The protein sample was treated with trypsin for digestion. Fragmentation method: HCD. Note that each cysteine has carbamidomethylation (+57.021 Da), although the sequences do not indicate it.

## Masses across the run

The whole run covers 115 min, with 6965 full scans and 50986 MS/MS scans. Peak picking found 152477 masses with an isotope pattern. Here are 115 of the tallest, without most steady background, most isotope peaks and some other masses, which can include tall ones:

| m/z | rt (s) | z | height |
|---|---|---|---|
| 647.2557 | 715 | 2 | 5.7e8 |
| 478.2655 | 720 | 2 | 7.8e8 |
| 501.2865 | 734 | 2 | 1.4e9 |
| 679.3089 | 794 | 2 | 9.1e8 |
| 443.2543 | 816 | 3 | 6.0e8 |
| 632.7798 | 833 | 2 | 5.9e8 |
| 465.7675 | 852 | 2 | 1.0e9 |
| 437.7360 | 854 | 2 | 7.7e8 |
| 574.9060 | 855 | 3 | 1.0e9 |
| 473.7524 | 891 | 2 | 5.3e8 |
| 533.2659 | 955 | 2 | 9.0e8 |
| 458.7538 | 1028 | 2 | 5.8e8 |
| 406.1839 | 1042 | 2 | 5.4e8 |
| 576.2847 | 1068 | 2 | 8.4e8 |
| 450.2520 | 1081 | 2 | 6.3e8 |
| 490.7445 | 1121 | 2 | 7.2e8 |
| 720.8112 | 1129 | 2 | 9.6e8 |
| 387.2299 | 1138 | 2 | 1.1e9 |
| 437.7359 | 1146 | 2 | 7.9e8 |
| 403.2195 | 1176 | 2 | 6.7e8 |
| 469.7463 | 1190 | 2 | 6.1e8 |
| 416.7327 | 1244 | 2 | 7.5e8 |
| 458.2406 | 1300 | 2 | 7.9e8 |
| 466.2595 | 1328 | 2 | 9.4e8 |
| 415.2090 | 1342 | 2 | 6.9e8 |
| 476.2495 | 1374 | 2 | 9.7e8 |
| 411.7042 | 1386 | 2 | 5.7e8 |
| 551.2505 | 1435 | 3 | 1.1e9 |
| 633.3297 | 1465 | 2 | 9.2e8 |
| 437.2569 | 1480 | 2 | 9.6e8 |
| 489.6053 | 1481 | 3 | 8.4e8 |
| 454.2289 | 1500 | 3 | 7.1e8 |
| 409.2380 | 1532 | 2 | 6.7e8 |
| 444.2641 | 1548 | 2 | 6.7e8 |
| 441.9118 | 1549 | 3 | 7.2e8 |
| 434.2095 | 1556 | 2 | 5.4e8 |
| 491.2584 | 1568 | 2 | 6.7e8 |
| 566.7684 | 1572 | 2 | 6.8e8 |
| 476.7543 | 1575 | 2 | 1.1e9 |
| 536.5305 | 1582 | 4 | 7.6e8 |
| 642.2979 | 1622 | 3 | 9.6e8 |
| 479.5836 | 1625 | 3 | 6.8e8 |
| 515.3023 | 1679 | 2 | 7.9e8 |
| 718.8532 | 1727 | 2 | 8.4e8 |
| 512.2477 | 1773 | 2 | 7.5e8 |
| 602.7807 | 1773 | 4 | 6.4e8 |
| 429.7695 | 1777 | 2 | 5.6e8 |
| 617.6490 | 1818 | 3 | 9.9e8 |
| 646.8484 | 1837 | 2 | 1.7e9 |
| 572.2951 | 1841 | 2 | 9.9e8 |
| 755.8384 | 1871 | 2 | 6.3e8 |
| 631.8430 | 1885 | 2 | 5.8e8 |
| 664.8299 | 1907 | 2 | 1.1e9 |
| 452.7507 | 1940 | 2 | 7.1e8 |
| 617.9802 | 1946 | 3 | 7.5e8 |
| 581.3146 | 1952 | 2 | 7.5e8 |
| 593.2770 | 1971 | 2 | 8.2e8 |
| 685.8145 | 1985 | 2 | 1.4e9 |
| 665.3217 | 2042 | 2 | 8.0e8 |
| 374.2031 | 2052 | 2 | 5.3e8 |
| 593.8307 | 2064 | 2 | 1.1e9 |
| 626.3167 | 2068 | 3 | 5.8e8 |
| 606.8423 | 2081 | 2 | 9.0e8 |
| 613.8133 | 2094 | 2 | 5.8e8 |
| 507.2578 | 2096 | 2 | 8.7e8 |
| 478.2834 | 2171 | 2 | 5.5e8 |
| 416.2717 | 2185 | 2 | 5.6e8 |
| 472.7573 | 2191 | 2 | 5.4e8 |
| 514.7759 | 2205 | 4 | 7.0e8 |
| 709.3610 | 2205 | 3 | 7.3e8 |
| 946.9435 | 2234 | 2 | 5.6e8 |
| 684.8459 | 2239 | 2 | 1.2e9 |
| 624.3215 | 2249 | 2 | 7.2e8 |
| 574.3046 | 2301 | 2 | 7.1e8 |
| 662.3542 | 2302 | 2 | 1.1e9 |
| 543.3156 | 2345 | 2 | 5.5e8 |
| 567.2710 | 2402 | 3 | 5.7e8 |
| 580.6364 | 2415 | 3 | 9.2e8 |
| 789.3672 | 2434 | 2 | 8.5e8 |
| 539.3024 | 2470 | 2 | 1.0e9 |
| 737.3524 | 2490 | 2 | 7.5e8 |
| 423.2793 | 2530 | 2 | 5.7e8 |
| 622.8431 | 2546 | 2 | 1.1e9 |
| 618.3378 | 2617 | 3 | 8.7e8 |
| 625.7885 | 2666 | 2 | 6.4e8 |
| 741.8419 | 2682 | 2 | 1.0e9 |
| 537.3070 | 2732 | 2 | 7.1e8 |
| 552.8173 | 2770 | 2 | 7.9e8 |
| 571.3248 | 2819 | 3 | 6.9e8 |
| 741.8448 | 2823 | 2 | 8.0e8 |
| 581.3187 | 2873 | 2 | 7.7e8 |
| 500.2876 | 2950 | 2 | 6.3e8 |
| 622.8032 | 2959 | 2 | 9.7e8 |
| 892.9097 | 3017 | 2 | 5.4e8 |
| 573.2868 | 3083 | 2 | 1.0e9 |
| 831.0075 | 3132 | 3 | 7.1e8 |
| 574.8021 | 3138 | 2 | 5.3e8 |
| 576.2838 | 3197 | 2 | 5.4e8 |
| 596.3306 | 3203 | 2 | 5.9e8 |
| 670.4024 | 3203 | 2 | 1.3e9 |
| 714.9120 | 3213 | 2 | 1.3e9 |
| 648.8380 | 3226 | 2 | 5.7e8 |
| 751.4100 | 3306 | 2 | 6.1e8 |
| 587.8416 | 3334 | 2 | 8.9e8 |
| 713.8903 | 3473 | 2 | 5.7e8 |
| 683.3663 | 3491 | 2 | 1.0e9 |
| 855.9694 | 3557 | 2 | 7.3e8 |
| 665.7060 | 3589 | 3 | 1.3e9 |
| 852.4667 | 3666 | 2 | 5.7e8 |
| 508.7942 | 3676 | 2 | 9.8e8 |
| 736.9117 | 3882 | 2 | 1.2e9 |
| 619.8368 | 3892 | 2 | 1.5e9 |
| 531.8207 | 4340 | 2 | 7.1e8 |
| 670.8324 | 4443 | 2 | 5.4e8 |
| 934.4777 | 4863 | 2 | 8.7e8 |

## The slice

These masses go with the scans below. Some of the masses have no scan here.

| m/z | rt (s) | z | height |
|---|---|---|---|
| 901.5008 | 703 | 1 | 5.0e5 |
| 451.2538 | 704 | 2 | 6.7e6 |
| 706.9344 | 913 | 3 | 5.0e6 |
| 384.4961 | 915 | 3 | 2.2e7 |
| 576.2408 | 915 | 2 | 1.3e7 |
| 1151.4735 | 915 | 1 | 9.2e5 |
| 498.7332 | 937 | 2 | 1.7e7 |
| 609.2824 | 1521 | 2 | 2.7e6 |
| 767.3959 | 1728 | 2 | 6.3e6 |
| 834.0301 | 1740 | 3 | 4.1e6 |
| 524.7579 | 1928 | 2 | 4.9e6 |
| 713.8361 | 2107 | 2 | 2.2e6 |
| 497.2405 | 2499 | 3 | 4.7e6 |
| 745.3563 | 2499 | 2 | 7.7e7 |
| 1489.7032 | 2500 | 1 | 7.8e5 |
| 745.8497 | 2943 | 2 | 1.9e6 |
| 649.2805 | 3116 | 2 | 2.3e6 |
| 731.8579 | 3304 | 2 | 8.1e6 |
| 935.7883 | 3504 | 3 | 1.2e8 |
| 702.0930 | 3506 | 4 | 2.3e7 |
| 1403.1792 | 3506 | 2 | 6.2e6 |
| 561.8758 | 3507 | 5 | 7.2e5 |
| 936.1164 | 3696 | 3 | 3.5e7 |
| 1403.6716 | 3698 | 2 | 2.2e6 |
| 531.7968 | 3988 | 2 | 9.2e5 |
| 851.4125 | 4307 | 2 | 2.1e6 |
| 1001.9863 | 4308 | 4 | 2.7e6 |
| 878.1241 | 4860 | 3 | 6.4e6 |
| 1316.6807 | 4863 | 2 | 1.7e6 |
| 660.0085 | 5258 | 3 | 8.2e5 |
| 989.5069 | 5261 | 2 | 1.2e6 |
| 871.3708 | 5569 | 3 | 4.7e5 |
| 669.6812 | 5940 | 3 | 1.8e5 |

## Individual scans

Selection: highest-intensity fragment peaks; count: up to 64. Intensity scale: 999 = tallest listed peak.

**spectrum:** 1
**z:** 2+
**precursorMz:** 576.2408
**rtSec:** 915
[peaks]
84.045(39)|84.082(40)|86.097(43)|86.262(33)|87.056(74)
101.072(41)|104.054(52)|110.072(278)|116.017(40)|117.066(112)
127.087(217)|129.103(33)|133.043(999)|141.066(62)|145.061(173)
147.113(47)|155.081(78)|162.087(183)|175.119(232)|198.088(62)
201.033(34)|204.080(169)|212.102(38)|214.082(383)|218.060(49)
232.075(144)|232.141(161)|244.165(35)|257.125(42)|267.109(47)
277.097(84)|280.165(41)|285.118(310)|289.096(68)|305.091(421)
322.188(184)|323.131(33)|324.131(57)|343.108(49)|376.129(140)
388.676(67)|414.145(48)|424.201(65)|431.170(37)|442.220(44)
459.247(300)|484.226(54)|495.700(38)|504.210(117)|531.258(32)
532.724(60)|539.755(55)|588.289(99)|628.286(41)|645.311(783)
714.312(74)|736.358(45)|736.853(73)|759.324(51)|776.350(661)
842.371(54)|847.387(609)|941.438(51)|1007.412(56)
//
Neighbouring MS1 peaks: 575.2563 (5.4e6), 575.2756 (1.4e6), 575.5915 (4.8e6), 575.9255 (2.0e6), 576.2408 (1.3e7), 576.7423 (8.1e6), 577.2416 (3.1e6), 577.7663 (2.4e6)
Proposed peptide: SGCAMGEHFR (confidence 99%)
Marked peaks: 175.12 (y1) | 322.19 (y2) | 459.25 (y3) | 588.29 (y4) | 645.31 (y5) | 776.35 (y6) | 388.68 (y6^2+) | 847.39 (y7) | 424.20 (y7^2+) | 1007.41 (y8) | 504.21 (y8^2+) | 532.72 (y9^2+) | 145.06 (b2) | 305.09 (b3) | 376.13 (b4) | 442.22 (y3-NH3) | 628.29 (y5-NH3) | 759.32 (y6-NH3) | 495.70 (y8-NH3^2+) | 117.07 (a2) | 277.10 (a3) | 204.08 (internal CA-CO) | 218.06 (internal GC) | 232.08 (internal CA) | 267.11 (internal EH) | 289.10 (internal GCA) | 324.13 (internal GEH) | 84.05 (immonium E-H2O) | 104.05 (immonium M) | 110.07 (immonium H) | 133.04 (immonium C(cam))

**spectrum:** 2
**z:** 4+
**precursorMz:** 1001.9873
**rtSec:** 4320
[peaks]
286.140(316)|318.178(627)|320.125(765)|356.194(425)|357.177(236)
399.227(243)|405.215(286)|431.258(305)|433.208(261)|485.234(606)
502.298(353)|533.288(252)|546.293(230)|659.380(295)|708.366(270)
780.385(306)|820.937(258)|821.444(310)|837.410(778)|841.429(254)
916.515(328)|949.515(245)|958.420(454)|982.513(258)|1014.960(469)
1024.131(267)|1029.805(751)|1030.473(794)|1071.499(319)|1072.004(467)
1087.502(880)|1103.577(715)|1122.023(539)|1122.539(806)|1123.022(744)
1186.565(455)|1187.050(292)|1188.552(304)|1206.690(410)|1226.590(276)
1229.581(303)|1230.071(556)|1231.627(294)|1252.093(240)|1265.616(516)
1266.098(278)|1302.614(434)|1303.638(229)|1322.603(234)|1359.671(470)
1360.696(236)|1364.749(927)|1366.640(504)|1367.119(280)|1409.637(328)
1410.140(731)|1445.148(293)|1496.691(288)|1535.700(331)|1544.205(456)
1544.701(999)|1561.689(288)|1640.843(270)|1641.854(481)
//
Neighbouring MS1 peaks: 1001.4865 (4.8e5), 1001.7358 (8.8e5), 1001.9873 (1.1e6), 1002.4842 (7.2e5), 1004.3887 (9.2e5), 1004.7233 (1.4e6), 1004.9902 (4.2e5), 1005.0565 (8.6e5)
Proposed peptide: no confident match

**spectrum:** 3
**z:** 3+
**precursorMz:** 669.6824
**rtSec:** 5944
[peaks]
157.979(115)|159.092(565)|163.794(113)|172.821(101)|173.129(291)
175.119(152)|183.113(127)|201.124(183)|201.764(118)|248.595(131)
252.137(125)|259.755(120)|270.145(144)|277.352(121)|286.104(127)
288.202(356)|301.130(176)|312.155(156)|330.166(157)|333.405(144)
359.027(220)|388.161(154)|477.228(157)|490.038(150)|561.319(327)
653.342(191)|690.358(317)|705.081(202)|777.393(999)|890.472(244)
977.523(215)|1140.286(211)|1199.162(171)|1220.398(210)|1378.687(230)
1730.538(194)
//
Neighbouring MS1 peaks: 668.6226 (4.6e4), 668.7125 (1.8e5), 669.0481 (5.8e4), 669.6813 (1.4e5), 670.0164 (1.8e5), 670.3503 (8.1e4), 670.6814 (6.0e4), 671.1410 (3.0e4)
Proposed peptide: LSSLESLWNSLSECLLR (confidence 99%)
Marked peaks: 175.12 (y1) | 288.20 (y2) | 561.32 (y4) | 690.36 (y5) | 777.39 (y6) | 890.47 (y7) | 977.52 (y8) | 201.12 (b2) | 183.11 (b2-H2O) | 270.15 (b3-H2O) | 173.13 (a2) | 301.13 (internal WN) | 312.16 (internal SLE-H2O) | 330.17 (internal SLE) | 388.16 (internal WNS) | 159.09 (immonium W)

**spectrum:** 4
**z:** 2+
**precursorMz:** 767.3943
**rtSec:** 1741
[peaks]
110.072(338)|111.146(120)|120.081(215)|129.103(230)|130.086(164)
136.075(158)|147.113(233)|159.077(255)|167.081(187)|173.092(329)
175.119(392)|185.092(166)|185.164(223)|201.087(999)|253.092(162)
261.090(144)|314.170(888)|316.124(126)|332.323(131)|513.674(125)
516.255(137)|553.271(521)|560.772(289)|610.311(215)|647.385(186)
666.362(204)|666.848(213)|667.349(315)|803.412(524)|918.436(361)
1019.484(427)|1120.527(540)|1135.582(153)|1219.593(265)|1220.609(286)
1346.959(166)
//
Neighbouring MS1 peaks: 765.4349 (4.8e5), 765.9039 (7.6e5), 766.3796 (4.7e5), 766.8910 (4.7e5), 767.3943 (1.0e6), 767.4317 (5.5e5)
Proposed peptide: AEIVTTDHIGSAYR at M+1 (confidence 99%)
Marked peaks: 175.12 (y1) | 553.27 (y5) | 666.36 (y6) | 803.41 (y7) | 918.44 (y8) | 1019.48 (y9) | 1120.53 (y10) | 560.77 (y10^2+) | 1219.59 (y11) | 610.31 (y11^2+) | 666.85 (y12^2+) | 201.09 (b2) | 314.17 (b3) | 173.09 (a2) | 159.08 (internal SA) | 253.09 (internal DH) | 110.07 (immonium H) | 136.08 (immonium Y) | 667.35 (y12^2+ M+1)

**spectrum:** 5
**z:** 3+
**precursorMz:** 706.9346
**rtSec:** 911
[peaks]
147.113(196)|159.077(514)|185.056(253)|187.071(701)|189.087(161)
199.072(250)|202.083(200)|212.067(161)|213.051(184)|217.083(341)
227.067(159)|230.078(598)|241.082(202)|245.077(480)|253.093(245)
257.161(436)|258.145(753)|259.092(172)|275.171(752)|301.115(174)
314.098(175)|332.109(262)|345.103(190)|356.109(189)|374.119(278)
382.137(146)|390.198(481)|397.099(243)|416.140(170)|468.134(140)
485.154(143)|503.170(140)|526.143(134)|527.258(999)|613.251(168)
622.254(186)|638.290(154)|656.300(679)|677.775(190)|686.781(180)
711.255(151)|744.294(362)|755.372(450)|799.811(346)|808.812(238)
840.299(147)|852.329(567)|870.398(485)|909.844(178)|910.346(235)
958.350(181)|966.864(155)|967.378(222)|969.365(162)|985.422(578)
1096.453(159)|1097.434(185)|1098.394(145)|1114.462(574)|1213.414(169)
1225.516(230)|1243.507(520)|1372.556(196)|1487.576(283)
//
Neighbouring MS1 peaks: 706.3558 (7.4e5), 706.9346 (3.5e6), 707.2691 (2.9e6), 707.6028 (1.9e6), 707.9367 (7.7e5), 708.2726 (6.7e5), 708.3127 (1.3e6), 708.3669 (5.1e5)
Proposed peptide: ADNDSEDEEEDDVEHDQK (confidence 99%)
Marked peaks: 147.11 (y1) | 275.17 (y2) | 390.20 (y3) | 527.26 (y4) | 656.30 (y5) | 755.37 (y6) | 870.40 (y7) | 985.42 (y8) | 1114.46 (y9) | 1243.51 (y10) | 622.25 (y10^2+) | 1372.56 (y11) | 686.78 (y11^2+) | 1487.58 (y12) | 744.29 (y12^2+) | 808.81 (y13^2+) | 852.33 (y14^2+) | 909.84 (y15^2+) | 966.86 (y16^2+) | 187.07 (b2) | 301.12 (b3) | 416.14 (b4) | 503.17 (b5) | 257.16 (y2-H2O) | 258.15 (y2-NH3) | 638.29 (y5-H2O) | 1096.45 (y9-H2O) | 1097.43 (y9-NH3) | 613.25 (y10-H2O^2+) | 677.78 (y11-H2O^2+) | 799.81 (y13-H2O^2+) | 958.35 (y16-NH3^2+) | 159.08 (a2) | 189.09 (internal SE-CO) | 199.07 (internal SE-H2O) | 202.08 (internal DN-CO) | 217.08 (internal SE) | 227.07 (internal ED-H2O) | 230.08 (internal DN) | 241.08 (internal EE-H2O) | 245.08 (internal ED) | 253.09 (internal HD) | 259.09 (internal EE) | 314.10 (internal DSE-H2O) | 332.11 (internal DSE) | 345.10 (internal DND) | 356.11 (internal EDE-H2O) | 374.12 (internal EDE) | 382.14 (internal EHD) | 910.35 (y15^2+ M+1)

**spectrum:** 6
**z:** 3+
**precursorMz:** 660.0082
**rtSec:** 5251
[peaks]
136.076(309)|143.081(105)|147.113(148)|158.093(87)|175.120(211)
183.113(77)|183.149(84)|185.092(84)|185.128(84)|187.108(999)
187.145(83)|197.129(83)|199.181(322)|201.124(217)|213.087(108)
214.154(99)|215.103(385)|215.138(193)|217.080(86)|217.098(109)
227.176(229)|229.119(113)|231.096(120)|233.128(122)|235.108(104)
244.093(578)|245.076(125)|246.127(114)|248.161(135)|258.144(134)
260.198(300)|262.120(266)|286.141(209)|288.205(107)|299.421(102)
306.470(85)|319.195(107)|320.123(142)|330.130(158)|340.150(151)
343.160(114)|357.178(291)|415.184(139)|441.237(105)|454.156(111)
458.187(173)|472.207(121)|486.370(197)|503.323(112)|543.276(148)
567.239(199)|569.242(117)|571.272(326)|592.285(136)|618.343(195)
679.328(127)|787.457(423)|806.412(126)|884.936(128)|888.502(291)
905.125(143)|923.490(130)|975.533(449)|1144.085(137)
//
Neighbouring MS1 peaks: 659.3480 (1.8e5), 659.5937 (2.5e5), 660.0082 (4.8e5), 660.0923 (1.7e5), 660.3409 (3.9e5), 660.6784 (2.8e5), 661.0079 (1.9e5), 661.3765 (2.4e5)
Proposed peptide: DVDQLIDGFSTEGDLLLK (confidence 99%)
Marked peaks: 147.11 (y1) | 260.20 (y2) | 187.15 (y3^2+) | 486.37 (y4) | 787.46 (y7) | 888.50 (y8) | 975.53 (y9) | 215.10 (b2) | 330.13 (b3) | 458.19 (b4) | 571.27 (b5) | 923.49 (y17-NH3^2+) | 187.11 (a2) | 543.28 (a5) | 286.14 (internal IDG) | 320.12 (internal DGF) | 343.16 (internal VDQ) | 357.18 (internal DQL) | 415.18 (internal EGDL)

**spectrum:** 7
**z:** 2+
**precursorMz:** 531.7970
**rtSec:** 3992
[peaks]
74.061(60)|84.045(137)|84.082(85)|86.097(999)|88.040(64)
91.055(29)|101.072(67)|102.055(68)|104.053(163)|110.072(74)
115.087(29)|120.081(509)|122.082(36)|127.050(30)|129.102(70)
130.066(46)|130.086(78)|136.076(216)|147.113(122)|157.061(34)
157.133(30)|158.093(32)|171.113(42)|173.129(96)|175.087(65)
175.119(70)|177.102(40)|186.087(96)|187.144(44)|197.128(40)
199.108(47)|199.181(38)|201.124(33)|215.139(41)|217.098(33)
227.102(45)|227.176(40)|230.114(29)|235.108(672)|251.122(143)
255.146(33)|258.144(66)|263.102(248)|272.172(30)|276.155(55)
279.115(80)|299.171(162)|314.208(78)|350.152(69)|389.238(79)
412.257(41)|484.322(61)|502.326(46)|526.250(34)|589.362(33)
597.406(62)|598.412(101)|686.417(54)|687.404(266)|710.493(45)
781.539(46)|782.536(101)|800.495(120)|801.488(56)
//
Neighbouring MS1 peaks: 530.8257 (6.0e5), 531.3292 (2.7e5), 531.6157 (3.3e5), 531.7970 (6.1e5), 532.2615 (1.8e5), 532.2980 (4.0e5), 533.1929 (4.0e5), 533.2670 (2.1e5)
Proposed peptide: DFIGQLLEK (confidence 99%)
Marked peaks: 147.11 (y1) | 276.16 (y2) | 389.24 (y3) | 502.33 (y4) | 687.40 (y6) | 800.50 (y7) | 263.10 (b2) | 129.10 (y1-H2O) | 130.09 (y1-NH3) | 258.14 (y2-H2O) | 88.04 (a1) | 235.11 (a2) | 158.09 (internal GQ-CO) | 171.11 (internal IG) | 186.09 (internal GQ) | 199.18 (internal LL-CO) | 227.18 (internal LL) | 299.17 (internal IGQ) | 412.26 (internal IGQL) | 84.05 (immonium E-H2O) | 84.08 (immonium K-NH3) | 86.10 (immonium L/I) | 101.07 (immonium Q) | 102.06 (immonium E) | 120.08 (immonium F)
Apparently also in the isolation window: MFAILVLPR (2+, m/z 530.33): 175.12 (y1) | 272.17 (y2) | 279.12 (b2) | 350.15 (b3) | 484.32 (y4) | 597.41 (y5) | 710.49 (y6)

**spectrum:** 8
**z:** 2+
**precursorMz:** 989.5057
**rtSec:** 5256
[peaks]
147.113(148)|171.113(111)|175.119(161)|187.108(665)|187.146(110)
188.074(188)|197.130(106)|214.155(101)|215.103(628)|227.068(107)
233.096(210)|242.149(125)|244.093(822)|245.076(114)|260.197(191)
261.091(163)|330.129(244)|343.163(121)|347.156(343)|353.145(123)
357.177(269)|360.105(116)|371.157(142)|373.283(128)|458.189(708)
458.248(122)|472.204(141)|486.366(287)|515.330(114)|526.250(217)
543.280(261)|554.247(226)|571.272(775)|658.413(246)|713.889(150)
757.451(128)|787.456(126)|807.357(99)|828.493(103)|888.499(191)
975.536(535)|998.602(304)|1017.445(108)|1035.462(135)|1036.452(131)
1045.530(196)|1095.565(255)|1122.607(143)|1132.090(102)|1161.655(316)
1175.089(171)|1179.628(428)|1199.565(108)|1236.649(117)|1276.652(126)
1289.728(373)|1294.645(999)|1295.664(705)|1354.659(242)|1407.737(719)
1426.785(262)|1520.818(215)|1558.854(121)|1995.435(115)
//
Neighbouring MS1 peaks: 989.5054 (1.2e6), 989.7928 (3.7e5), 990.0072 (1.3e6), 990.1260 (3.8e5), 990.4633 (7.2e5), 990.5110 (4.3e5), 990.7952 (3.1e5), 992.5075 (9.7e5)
Same neutral mass as scan 6, in a different charge state and at about the same time. Shared peaks include scan 6's b4, b5, y1, y2, y4, y7, y8 and y9.
Proposed peptide: DVDQLIDGFSTEGDLLLK (confidence 99%)
Marked peaks: 147.11 (y1) | 260.20 (y2) | 373.28 (y3) | 486.37 (y4) | 658.41 (y6) | 787.46 (y7) | 888.50 (y8) | 975.54 (y9) | 1122.61 (y10) | 1179.63 (y11) | 1294.65 (y12) | 1407.74 (y13) | 1520.82 (y14) | 215.10 (b2) | 330.13 (b3) | 458.19 (b4) | 571.27 (b5) | 1276.65 (y12-H2O) | 554.25 (b5-NH3) | 187.11 (a2) | 543.28 (a5) | 214.16 (internal QL-CO) | 242.15 (internal QL) | 244.09 (internal DQ) | 343.16 (internal VDQ) | 357.18 (internal DQL)

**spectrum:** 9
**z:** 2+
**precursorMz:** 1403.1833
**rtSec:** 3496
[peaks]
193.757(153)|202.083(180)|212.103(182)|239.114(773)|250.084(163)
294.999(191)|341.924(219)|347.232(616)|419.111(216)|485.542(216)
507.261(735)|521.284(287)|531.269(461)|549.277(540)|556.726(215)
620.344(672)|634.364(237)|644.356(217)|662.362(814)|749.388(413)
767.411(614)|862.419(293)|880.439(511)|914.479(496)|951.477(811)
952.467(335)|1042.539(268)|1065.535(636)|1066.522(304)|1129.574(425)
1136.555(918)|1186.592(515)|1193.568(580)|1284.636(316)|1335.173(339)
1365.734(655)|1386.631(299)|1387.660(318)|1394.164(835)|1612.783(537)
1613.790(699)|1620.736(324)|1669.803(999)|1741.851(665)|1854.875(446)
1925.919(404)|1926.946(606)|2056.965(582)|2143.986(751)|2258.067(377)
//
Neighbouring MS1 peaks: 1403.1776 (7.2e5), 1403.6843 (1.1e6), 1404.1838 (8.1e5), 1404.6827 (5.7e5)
Proposed peptide: HTGPGVLSMANAGPNTNGSQFFLCTVK (confidence 99%)
Marked peaks: 347.23 (y3) | 507.26 (y4) | 620.34 (y5) | 767.41 (y6) | 914.48 (y7) | 1042.54 (y8) | 1129.57 (y9) | 1186.59 (y10) | 1612.78 (y14) | 1669.80 (y15) | 1854.88 (y17) | 1925.92 (y18) | 2056.97 (y19) | 2143.99 (y20) | 239.11 (b2) | 549.28 (b6) | 662.36 (b7) | 749.39 (b8) | 880.44 (b9) | 951.48 (b10) | 1136.56 (b12) | 1193.57 (b13) | 531.27 (b6-H2O) | 644.36 (b7-H2O) | 862.42 (b9-H2O) | 1387.66 (b15-NH3) | 521.28 (a6) | 634.36 (a7) | 1394.16 (parent-H2O^2+) | 212.10 (internal PN) | 1613.79 (y14 M+1)

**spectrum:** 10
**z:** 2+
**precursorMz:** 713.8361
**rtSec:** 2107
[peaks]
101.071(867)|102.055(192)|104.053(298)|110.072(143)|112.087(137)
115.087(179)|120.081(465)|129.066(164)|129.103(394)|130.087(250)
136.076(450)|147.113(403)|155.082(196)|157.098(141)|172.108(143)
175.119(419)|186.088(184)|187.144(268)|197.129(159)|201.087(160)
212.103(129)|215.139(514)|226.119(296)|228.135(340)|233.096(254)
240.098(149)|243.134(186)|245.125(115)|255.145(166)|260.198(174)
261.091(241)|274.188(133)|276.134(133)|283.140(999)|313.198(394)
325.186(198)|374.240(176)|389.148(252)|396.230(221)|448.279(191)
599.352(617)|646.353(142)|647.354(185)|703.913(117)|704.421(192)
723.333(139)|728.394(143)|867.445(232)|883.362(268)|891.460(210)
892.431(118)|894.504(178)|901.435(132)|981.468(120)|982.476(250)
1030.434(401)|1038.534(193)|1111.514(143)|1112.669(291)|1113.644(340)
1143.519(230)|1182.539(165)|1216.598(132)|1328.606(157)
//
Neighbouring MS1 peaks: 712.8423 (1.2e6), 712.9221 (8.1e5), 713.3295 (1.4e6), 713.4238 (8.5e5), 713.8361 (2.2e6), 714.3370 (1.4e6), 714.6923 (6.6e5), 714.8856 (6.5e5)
Proposed peptide: MEQFYEPQVQK (confidence 95%)
Marked peaks: 147.11 (y1) | 374.24 (y3) | 599.35 (y5) | 728.39 (y6) | 891.46 (y7) | 1038.53 (y8) | 261.09 (b2) | 389.15 (b3) | 129.10 (y1-H2O) | 130.09 (y1-NH3) | 233.10 (a2) | 325.19 (internal PQV) | 101.07 (immonium Q) | 102.06 (immonium E) | 104.05 (immonium M) | 120.08 (immonium F) | 136.08 (immonium Y)
Apparently also in the isolation window: PGQLFCCDSTIK (2+, m/z 713.33): 155.08 (b2) | 260.20 (y2) | 283.14 (b3) | 448.28 (y4) | 723.33 (y6) | 883.36 (y7) | 1030.43 (y8) | 1143.52 (y9) | 1328.61 (y11)

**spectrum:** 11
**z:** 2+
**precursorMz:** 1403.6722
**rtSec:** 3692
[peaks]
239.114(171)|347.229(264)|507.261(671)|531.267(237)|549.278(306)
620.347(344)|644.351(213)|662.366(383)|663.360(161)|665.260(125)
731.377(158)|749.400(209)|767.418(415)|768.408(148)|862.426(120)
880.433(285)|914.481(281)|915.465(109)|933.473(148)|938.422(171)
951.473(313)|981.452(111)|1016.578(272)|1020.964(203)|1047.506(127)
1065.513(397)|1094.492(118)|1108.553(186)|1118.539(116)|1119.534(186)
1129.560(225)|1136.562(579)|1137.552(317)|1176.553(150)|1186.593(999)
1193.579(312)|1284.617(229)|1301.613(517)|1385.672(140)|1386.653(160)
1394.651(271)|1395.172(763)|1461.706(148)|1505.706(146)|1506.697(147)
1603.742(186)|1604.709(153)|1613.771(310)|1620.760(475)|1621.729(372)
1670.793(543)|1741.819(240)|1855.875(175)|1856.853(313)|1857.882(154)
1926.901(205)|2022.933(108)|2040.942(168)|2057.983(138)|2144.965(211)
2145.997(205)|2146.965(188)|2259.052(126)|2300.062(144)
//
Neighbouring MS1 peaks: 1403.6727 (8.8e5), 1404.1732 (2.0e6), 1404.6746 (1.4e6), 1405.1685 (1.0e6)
Relative to scan 9, the neutral mass is about 0.98 Da heavier. Recurring here: that scan's b13, y3, y4, y5, y6, y7, y9 and y10. Moved by the same mass: scan 9's y14 to 1613.77, y15 to 1670.79, y17 to 1855.88, y18 to 1926.90, y20 to 2144.97.
Proposed peptide: HTGPGVLSMANAGPNTN[Deamidated]GSQFFLCTVK (confidence 98%)
Marked peaks: 347.23 (y3) | 507.26 (y4) | 620.35 (y5) | 767.42 (y6) | 914.48 (y7) | 1129.56 (y9) | 1186.59 (y10) | 1301.61 (y11) | 1613.77 (y14) | 1670.79 (y15) | 1741.82 (y16) | 1855.88 (y17) | 1926.90 (y18) | 2144.97 (y20) | 1284.62 (y25^2+) | 239.11 (b2) | 549.28 (b6) | 662.37 (b7) | 749.40 (b8) | 880.43 (b9) | 951.47 (b10) | 1065.51 (b11) | 1136.56 (b12) | 1193.58 (b13) | 1505.71 (b16) | 1620.76 (b17) | 2300.06 (b23) | 2040.94 (y19-NH3) | 1020.96 (y19-NH3^2+) | 531.27 (b6-H2O) | 644.35 (b7-H2O) | 731.38 (b8-H2O) | 862.43 (b9-H2O) | 933.47 (b10-H2O) | 1047.51 (b11-H2O) | 1118.54 (b12-H2O) | 1119.53 (b12-NH3) | 1176.55 (b13-NH3) | 1386.65 (b15-H2O) | 1603.74 (b17-NH3) | 938.42 (b20-NH3^2+) | 2022.93 (b21-NH3) | 1108.55 (a12) | 1394.65 (parent-H2O^2+) | 1395.17 (parent-NH3^2+) | 1506.70 (b16 M+1)

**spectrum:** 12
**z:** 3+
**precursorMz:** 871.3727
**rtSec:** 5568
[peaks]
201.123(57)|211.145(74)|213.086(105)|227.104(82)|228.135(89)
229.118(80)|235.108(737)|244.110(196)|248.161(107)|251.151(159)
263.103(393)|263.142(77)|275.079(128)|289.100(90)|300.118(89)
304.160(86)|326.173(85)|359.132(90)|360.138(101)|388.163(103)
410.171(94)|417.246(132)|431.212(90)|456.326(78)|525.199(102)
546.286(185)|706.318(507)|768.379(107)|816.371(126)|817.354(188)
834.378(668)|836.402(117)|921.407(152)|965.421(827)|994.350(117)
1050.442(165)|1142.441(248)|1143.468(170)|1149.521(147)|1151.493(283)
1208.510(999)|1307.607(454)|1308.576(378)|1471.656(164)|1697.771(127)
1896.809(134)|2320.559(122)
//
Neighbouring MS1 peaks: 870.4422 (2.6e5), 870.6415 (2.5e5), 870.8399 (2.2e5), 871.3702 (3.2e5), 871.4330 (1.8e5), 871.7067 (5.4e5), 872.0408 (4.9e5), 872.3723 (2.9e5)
Proposed peptide: DFFDTECNLYVGWMQCELER (confidence 99%)
Marked peaks: 304.16 (y2) | 417.25 (y3) | 546.29 (y4) | 706.32 (y5) | 834.38 (y6) | 965.42 (y7) | 1151.49 (y8) | 1208.51 (y9) | 1307.61 (y10) | 1697.77 (y13) | 263.10 (b2) | 410.17 (b3) | 525.20 (b4) | 1142.44 (b9) | 816.37 (y6-H2O) | 817.35 (y6-NH3) | 235.11 (a2) | 228.14 (internal NL) | 244.11 (internal GW) | 275.08 (internal CN) | 388.16 (internal CNL)

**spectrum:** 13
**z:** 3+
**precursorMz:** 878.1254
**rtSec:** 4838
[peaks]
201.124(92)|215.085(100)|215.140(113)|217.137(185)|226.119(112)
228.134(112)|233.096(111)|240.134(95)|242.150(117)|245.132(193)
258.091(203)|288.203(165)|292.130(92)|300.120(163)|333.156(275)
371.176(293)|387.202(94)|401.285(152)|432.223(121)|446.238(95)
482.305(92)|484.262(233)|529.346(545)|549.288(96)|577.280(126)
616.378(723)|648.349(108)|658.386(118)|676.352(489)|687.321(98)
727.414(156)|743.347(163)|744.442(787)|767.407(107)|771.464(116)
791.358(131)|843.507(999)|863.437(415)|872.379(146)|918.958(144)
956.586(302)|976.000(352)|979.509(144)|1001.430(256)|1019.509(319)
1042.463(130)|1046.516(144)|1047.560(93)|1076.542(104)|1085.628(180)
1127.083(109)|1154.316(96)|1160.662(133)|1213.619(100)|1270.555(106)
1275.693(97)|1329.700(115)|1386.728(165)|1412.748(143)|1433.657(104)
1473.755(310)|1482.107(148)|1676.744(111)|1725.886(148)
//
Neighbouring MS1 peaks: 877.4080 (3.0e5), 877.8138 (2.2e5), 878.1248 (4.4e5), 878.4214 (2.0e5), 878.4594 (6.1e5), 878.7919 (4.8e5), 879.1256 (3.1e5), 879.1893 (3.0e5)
Proposed peptide: MIFGQVPCLLSGDEEIVQSGAIIR (confidence 99%)
Marked peaks: 288.20 (y2) | 401.29 (y3) | 529.35 (y5) | 616.38 (y6) | 744.44 (y7) | 843.51 (y8) | 956.59 (y9) | 1085.63 (y10) | 1329.70 (y12) | 1386.73 (y13) | 1473.76 (y14) | 245.13 (b2) | 577.28 (b5) | 676.35 (b6) | 1046.52 (b9) | 727.41 (y7-NH3) | 217.14 (a2) | 549.29 (a5) | 648.35 (a6) | 201.12 (internal LS) | 228.13 (internal QV) | 242.15 (internal GAI) | 258.09 (internal PC) | 333.16 (internal FGQ) | 371.18 (internal PCL) | 432.22 (internal FGQV) | 446.24 (internal IFGQ) | 484.26 (internal PCLL)

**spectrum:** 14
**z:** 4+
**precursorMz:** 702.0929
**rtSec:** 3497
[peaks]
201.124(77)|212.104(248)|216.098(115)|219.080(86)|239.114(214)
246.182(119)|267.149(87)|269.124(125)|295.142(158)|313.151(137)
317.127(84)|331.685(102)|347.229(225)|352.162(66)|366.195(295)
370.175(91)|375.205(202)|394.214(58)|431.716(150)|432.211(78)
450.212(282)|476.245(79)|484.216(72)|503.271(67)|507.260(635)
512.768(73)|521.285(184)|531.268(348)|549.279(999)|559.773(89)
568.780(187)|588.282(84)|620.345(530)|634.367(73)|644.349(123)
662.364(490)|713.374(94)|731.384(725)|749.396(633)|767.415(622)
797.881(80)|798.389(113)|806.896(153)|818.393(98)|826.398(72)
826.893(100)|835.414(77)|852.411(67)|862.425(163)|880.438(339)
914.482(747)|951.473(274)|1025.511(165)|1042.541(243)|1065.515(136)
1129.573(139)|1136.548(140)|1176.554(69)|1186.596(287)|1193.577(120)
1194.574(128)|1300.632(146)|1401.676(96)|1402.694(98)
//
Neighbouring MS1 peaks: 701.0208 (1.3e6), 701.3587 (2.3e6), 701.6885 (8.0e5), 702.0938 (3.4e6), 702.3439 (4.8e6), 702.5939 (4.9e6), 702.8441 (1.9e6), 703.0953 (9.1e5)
Same neutral mass as scan 9, in a different charge state and at about the same time. The peaks in common include that scan's y3, y4, y5, y6, y7, y8, y9 and y10.
Proposed peptide: HTGPGVLSMANAGPNTNGSQFFLCTVK (confidence 99%)
Marked peaks: 246.18 (y2) | 347.23 (y3) | 507.26 (y4) | 620.35 (y5) | 767.42 (y6) | 914.48 (y7) | 1042.54 (y8) | 1129.57 (y9) | 1186.60 (y10) | 1300.63 (y11) | 1401.68 (y12) | 806.90 (y14^2+) | 835.41 (y15^2+) | 239.11 (b2) | 450.21 (b5) | 549.28 (b6) | 662.36 (b7) | 331.69 (b7^2+) | 749.40 (b8) | 375.21 (b8^2+) | 880.44 (b9) | 951.47 (b10) | 476.25 (b10^2+) | 1065.52 (b11) | 1136.55 (b12) | 568.78 (b12^2+) | 1193.58 (b13) | 1025.51 (y8-NH3) | 512.77 (y8-H2O^2+) | 798.39 (y14-NH3^2+) | 826.40 (y15-H2O^2+) | 826.89 (y15-NH3^2+) | 531.27 (b6-H2O) | 644.35 (b7-H2O) | 731.38 (b8-H2O) | 366.20 (b8-H2O^2+) | 862.43 (b9-H2O) | 431.72 (b9-H2O^2+) | 559.77 (b12-H2O^2+) | 1176.55 (b13-NH3) | 588.28 (b13-H2O^2+) | 521.29 (a6) | 634.37 (a7) | 201.12 (internal LS) | 212.10 (internal PN) | 216.10 (internal NT) | 219.08 (internal SM) | 267.15 (internal FF-CO) | 269.12 (internal GPN) | 295.14 (internal FF) | 313.15 (internal PNT) | 317.13 (internal MAN) | 370.18 (internal GPNT) | 484.22 (internal PNTNG) | 1194.57 (b13 M+1)

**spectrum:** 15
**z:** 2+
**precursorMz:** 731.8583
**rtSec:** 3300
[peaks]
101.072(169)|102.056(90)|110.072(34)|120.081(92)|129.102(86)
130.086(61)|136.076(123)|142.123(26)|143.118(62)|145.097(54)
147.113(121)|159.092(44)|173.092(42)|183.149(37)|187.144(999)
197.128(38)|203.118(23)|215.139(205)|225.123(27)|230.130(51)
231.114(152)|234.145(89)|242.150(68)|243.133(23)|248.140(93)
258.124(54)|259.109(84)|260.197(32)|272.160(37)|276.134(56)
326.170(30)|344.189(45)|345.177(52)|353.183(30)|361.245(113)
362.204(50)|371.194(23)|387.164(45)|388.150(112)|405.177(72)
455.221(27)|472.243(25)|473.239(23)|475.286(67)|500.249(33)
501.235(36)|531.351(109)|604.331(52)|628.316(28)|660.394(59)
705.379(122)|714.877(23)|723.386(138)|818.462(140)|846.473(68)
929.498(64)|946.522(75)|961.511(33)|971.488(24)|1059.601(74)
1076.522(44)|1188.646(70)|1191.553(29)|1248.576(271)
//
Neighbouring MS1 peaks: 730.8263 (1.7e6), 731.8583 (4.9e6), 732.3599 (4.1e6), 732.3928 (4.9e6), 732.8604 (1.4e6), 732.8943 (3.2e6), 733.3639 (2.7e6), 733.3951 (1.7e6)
Proposed peptide: TLGDDDWEGITIK (confidence 99%)
Marked peaks: 147.11 (y1) | 260.20 (y2) | 361.25 (y3) | 531.35 (y5) | 660.39 (y6) | 846.47 (y7) | 1076.52 (y9) | 1191.55 (y10) | 1248.58 (y11) | 215.14 (b2) | 272.16 (b3) | 129.10 (y1-H2O) | 130.09 (y1-NH3) | 197.13 (b2-H2O) | 187.14 (a2) | 102.06 (immonium E) | 159.09 (immonium W)
Apparently also in the isolation window: QFELQLTELQSK (2+, m/z 732.39): 234.15 (y2) | 276.13 (b2) | 362.20 (y3) | 405.18 (b3) | 475.29 (y4) | 604.33 (y5) | 705.38 (y6) | 818.46 (y7) | 946.52 (y8) | 1059.60 (y9) | 1188.65 (y10)

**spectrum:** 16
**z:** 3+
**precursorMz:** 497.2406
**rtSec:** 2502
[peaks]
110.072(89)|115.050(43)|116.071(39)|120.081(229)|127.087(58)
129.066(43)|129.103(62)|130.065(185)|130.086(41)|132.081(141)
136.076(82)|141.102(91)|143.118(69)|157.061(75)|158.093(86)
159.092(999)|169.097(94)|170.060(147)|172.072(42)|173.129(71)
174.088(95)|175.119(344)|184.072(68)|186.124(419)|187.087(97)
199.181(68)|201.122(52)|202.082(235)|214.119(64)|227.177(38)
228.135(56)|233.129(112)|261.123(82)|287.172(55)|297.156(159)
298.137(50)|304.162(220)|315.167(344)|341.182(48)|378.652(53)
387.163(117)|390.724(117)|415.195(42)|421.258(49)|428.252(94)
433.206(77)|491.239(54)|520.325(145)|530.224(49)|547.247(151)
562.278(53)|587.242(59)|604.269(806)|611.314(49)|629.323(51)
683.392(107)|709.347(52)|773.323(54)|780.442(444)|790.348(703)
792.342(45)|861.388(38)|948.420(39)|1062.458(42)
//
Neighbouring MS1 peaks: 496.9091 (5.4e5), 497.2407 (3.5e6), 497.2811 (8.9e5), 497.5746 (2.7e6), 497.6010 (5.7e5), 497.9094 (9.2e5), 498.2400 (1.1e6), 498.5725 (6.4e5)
Proposed peptide: NSLINSAWGNEER (confidence 99%)
Marked peaks: 175.12 (y1) | 304.16 (y2) | 433.21 (y3) | 547.25 (y4) | 604.27 (y5) | 790.35 (y6) | 861.39 (y7) | 948.42 (y8) | 1062.46 (y9) | 202.08 (b2) | 315.17 (b3) | 428.25 (b4) | 629.32 (b6) | 158.09 (y1-NH3) | 415.20 (y3-H2O) | 530.22 (y4-NH3) | 587.24 (y5-NH3) | 773.32 (y6-NH3) | 387.16 (y6-NH3^2+) | 184.07 (b2-H2O) | 297.16 (b3-H2O) | 298.14 (b3-NH3) | 611.31 (b6-H2O) | 174.09 (a2) | 287.17 (a3) | 491.24 (parent-H2O^3+) | 172.07 (internal GN) | 173.13 (internal SL-CO) | 199.18 (internal LI-CO) | 201.12 (internal SL) | 227.18 (internal LI) | 228.14 (internal IN) | 159.09 (immonium W)
Apparently also in the isolation window: NVPYVFVR (2+, m/z 497.28): 214.12 (b2) | 421.26 (y3) | 520.33 (y4) | 683.39 (y5) | 780.44 (y6)

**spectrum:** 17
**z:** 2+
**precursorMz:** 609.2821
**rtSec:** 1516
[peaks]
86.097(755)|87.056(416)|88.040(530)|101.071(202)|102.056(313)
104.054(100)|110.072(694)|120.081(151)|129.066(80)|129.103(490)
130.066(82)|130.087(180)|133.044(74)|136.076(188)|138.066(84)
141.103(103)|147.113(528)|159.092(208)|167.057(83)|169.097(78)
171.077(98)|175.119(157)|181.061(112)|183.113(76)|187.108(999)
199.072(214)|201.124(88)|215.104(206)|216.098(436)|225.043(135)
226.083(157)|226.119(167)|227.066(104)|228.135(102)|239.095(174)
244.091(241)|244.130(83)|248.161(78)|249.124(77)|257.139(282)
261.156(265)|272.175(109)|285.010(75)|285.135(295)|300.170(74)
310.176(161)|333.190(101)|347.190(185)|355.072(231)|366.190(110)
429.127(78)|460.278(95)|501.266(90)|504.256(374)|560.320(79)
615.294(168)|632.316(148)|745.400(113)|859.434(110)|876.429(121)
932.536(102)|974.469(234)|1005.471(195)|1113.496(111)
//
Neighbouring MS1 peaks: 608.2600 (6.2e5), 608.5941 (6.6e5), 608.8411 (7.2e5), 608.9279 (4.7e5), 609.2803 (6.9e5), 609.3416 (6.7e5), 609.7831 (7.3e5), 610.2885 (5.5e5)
Proposed peptide: NEDNLQGWNK (confidence 99%)
Marked peaks: 147.11 (y1) | 261.16 (y2) | 504.26 (y4) | 632.32 (y5) | 745.40 (y6) | 859.43 (y7) | 974.47 (y8) | 244.09 (b2) | 129.10 (y1-H2O) | 130.09 (y1-NH3) | 244.13 (y2-NH3) | 615.29 (y5-NH3) | 226.08 (b2-H2O) | 227.07 (b2-NH3) | 87.06 (a1) | 216.10 (a2) | 86.10 (immonium L/I) | 88.04 (immonium D) | 101.07 (immonium Q) | 102.06 (immonium E) | 159.09 (immonium W)

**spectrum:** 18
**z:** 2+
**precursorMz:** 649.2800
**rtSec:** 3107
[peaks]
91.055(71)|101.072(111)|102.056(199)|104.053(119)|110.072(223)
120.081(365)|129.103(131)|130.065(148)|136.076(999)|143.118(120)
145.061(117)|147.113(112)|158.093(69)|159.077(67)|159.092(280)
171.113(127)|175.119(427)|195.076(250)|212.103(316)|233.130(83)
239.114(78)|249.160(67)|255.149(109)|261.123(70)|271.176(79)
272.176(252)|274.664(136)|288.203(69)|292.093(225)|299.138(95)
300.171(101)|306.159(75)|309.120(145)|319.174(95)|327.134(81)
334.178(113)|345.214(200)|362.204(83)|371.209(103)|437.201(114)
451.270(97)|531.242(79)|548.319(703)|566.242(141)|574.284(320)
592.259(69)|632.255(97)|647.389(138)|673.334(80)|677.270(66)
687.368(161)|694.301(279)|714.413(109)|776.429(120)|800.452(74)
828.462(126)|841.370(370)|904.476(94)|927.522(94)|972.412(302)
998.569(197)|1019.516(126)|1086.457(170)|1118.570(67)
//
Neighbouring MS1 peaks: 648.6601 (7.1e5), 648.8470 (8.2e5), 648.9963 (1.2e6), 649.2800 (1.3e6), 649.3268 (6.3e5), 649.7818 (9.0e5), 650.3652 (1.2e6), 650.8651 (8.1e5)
Proposed peptide: NPNMFQEMMR (confidence 99%)
Marked peaks: 175.12 (y1) | 306.16 (y2) | 437.20 (y3) | 566.24 (y4) | 694.30 (y5) | 841.37 (y6) | 972.41 (y7) | 1086.46 (y8) | 592.26 (y9^2+) | 212.10 (b2) | 158.09 (y1-NH3) | 677.27 (y5-NH3) | 195.08 (b2-NH3) | 309.12 (b3-NH3) | 101.07 (immonium Q) | 102.06 (immonium E) | 104.05 (immonium M) | 120.08 (immonium F)
Apparently also in the isolation window: SGTGVTHWVDGAEVPYLR (3+, m/z 648.66): 145.06 (b2) | 288.20 (y2) | 451.27 (y3) | 548.32 (y4) | 647.39 (y5) | 776.43 (y6) | 1019.52 (y9)

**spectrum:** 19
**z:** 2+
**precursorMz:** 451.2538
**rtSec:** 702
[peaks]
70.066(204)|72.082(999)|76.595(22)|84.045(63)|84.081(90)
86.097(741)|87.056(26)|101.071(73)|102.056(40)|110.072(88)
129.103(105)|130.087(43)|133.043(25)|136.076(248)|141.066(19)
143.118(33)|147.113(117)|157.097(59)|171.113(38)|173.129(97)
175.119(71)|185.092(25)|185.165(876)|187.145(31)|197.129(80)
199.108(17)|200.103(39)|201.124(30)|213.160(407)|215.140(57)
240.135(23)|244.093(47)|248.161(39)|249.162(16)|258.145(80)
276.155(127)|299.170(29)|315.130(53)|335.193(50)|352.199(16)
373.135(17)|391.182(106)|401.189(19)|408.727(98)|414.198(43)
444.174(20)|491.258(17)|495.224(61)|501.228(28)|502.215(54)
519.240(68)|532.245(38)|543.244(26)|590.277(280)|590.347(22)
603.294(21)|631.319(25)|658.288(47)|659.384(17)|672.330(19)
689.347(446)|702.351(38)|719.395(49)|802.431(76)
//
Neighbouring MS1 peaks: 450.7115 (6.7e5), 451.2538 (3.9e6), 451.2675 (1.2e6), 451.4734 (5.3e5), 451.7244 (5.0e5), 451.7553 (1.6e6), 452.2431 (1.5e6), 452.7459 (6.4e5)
Proposed peptide: VLVAQDEK (confidence 99%)
Marked peaks: 147.11 (y1) | 276.16 (y2) | 391.18 (y3) | 519.24 (y4) | 590.28 (y5) | 689.35 (y6) | 802.43 (y7) | 213.16 (b2) | 129.10 (y1-H2O) | 130.09 (y1-NH3) | 258.15 (y2-H2O) | 501.23 (y4-H2O) | 502.22 (y4-NH3) | 185.17 (a2) | 143.12 (internal VA-CO) | 171.11 (internal VA) | 200.10 (internal AQ) | 244.09 (internal QD) | 299.17 (internal VAQ) | 315.13 (internal AQD) | 373.14 (internal QDE) | 414.20 (internal VAQD) | 444.17 (internal AQDE) | 72.08 (immonium V) | 84.05 (immonium E-H2O) | 84.08 (immonium K-NH3) | 86.10 (immonium L/I) | 101.07 (immonium Q) | 102.06 (immonium E)

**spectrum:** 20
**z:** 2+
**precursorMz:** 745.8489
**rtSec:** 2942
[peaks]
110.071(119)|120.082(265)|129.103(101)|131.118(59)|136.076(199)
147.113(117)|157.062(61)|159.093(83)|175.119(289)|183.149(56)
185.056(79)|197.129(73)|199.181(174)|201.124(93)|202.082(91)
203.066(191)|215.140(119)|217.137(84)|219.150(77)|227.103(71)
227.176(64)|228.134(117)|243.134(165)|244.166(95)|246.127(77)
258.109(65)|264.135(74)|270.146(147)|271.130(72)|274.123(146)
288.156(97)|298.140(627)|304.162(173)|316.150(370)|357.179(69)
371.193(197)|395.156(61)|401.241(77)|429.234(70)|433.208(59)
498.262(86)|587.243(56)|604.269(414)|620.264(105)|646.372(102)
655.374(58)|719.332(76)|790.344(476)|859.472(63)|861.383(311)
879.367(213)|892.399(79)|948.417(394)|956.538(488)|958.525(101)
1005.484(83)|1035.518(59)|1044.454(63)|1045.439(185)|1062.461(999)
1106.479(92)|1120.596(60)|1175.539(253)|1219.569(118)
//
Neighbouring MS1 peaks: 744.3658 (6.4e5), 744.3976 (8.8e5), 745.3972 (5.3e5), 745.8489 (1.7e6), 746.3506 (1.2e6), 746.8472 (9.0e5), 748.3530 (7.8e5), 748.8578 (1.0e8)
Compared with scan 16, the neutral mass is about 0.98 Da heavier. The peaks in common include scan 16's y1, y2, y3, y5, y6, y7, y8 and y9. Shifted by that mass: that scan's b2 to 203.07, b3 to 316.15, b4 to 429.23.
Proposed peptide: N[Deamidated]SLINSAWGNEER (confidence 98%)
Marked peaks: 175.12 (y1) | 304.16 (y2) | 433.21 (y3) | 604.27 (y5) | 790.34 (y6) | 861.38 (y7) | 948.42 (y8) | 1062.46 (y9) | 1175.54 (y10) | 203.07 (b2) | 316.15 (b3) | 429.23 (b4) | 587.24 (y5-NH3) | 1044.45 (y9-H2O) | 1045.44 (y9-NH3) | 185.06 (b2-H2O) | 298.14 (b3-H2O) | 288.16 (a3) | 401.24 (a4) | 199.18 (internal LI-CO) | 201.12 (internal SL) | 202.08 (internal NS) | 227.18 (internal LI) | 228.13 (internal IN) | 159.09 (immonium W)

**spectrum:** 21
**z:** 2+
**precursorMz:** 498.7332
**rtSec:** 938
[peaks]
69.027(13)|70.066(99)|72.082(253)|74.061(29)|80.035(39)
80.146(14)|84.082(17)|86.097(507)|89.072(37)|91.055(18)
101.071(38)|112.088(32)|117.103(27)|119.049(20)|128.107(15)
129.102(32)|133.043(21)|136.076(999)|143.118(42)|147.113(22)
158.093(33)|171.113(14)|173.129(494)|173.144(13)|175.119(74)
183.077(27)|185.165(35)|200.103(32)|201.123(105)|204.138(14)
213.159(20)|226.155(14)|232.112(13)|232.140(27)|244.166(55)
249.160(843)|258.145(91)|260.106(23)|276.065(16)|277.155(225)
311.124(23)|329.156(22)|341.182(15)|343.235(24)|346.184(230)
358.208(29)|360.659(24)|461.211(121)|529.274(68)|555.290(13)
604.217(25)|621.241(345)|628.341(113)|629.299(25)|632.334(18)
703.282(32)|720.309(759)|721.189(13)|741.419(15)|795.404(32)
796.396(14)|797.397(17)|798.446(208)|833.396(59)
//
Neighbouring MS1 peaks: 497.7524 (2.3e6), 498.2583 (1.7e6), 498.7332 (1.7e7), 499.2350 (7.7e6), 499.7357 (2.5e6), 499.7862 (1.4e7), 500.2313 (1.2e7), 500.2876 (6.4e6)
Proposed peptide: no peptide assigned

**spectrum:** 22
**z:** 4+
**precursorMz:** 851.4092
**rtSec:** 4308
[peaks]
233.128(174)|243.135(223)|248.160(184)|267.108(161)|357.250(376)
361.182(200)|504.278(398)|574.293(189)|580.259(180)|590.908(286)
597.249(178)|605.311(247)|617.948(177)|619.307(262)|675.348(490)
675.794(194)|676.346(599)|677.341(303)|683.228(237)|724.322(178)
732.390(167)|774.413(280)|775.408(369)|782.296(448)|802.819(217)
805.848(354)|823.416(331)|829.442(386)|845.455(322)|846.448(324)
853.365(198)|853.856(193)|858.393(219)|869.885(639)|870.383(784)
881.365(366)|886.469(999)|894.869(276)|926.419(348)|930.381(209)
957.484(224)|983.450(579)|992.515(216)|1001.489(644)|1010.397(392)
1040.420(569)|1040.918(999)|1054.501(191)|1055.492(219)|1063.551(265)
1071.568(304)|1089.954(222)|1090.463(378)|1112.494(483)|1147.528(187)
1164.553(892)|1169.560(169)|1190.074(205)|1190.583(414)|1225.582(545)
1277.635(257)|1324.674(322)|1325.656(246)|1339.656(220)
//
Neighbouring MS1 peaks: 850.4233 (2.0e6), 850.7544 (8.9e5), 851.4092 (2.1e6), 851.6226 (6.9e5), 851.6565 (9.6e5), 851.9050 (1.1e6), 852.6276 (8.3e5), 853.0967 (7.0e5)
Proposed peptide: HEGDEDVVEKPDPYQIATTLYDGPLDEISR at M+1 (confidence 99%)
Marked peaks: 504.28 (y4) | 619.31 (y5) | 732.39 (y6) | 829.44 (y7) | 886.47 (y8) | 1001.49 (y9) | 1164.55 (y10) | 1277.64 (y11) | 267.11 (b2) | 683.23 (b6) | 782.30 (b7) | 881.37 (b8) | 1010.40 (b9) | 675.79 (b12^2+) | 724.32 (b13^2+) | 805.85 (b14^2+) | 869.89 (b15^2+) | 580.26 (b15^3+) | 926.42 (b16^2+) | 617.95 (b16^3+) | 858.39 (b23^3+) | 1147.53 (y10-NH3) | 823.42 (y15-H2O^2+) | 853.37 (a8) | 870.38 (b15^2+ M+1)

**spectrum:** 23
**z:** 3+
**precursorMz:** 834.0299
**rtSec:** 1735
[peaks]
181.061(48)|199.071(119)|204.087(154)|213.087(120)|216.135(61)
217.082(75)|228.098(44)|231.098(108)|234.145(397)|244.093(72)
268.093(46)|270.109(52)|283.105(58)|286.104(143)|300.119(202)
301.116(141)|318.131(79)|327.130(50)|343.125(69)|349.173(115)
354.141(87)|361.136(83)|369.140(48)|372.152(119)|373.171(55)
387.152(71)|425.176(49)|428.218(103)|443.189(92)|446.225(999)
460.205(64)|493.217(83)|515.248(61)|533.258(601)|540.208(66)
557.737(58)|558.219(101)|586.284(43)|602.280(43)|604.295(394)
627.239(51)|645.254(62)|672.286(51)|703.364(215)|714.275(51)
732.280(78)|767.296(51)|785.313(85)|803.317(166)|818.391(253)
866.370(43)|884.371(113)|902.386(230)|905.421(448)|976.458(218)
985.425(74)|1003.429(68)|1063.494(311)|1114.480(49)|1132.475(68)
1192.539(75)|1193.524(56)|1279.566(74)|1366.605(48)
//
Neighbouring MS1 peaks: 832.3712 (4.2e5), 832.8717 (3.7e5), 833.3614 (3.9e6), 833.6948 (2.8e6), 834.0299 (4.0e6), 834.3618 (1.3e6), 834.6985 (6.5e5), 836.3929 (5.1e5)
Proposed peptide: GAGDAADSSATTESLGTSSETASPDSK (confidence 90%)
Marked peaks: 234.15 (y2) | 349.17 (y3) | 446.23 (y4) | 533.26 (y5) | 604.30 (y6) | 301.12 (b4) | 372.15 (b5) | 443.19 (b6) | 558.22 (b7) | 645.25 (b8) | 732.28 (b9) | 803.32 (b10) | 216.14 (y2-H2O) | 428.22 (y4-H2O) | 515.25 (y5-H2O) | 586.28 (y6-H2O) | 283.11 (b4-H2O) | 354.14 (b5-H2O) | 425.18 (b6-H2O) | 540.21 (b7-H2O) | 627.24 (b8-H2O) | 714.28 (b9-H2O) | 785.31 (b10-H2O) | 199.07 (internal ES-H2O) | 213.09 (internal PD) | 217.08 (internal ES) | 231.10 (internal TE) | 244.09 (internal AGD) | 300.12 (internal SPD) | 318.13 (internal TES) | 361.14 (internal ADSS) | 387.15 (internal SPDS)

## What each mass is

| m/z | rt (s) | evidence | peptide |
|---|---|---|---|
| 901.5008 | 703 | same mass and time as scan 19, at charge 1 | VLVAQDEK |
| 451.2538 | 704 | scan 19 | VLVAQDEK |
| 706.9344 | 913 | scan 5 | ADNDSEDEEEDDVEHDQK |
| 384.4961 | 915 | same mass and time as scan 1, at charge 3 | SGCAMGEHFR |
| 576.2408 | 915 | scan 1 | SGCAMGEHFR |
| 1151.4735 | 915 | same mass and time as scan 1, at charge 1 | SGCAMGEHFR |
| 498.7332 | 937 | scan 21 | no label |
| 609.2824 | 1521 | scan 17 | NEDNLQGWNK |
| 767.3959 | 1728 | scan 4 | AEIVTTDHIGSAYR at M+1 |
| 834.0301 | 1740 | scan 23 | GAGDAADSSATTESLGTSSETASPDSK |
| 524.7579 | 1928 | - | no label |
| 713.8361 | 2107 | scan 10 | MEQFYEPQVQK |
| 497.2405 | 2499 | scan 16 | NSLINSAWGNEER |
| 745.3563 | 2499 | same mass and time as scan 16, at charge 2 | NSLINSAWGNEER |
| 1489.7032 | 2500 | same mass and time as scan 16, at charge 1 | NSLINSAWGNEER |
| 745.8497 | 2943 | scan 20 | N[Deamidated]SLINSAWGNEER |
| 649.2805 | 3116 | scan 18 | NPNMFQEMMR |
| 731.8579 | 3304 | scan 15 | TLGDDDWEGITIK |
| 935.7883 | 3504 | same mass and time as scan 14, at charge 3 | HTGPGVLSMANAGPNTNGSQFFLCTVK |
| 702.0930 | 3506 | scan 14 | HTGPGVLSMANAGPNTNGSQFFLCTVK |
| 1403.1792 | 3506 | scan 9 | HTGPGVLSMANAGPNTNGSQFFLCTVK |
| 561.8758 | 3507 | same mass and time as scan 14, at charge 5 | HTGPGVLSMANAGPNTNGSQFFLCTVK |
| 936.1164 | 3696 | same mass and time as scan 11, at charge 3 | HTGPGVLSMANAGPNTN[Deamidated]GSQFFLCTVK |
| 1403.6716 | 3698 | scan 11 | HTGPGVLSMANAGPNTN[Deamidated]GSQFFLCTVK |
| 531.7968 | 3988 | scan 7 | DFIGQLLEK |
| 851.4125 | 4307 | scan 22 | HEGDEDVVEKPDPYQIATTLYDGPLDEISR at M+1 |
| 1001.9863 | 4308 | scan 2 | no label |
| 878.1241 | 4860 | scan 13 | MIFGQVPCLLSGDEEIVQSGAIIR |
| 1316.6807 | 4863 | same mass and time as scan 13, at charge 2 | MIFGQVPCLLSGDEEIVQSGAIIR |
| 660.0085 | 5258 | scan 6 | DVDQLIDGFSTEGDLLLK |
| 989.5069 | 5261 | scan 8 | DVDQLIDGFSTEGDLLLK |
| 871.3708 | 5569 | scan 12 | DFFDTECNLYVGWMQCELER |
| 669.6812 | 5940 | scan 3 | LSSLESLWNSLSECLLR |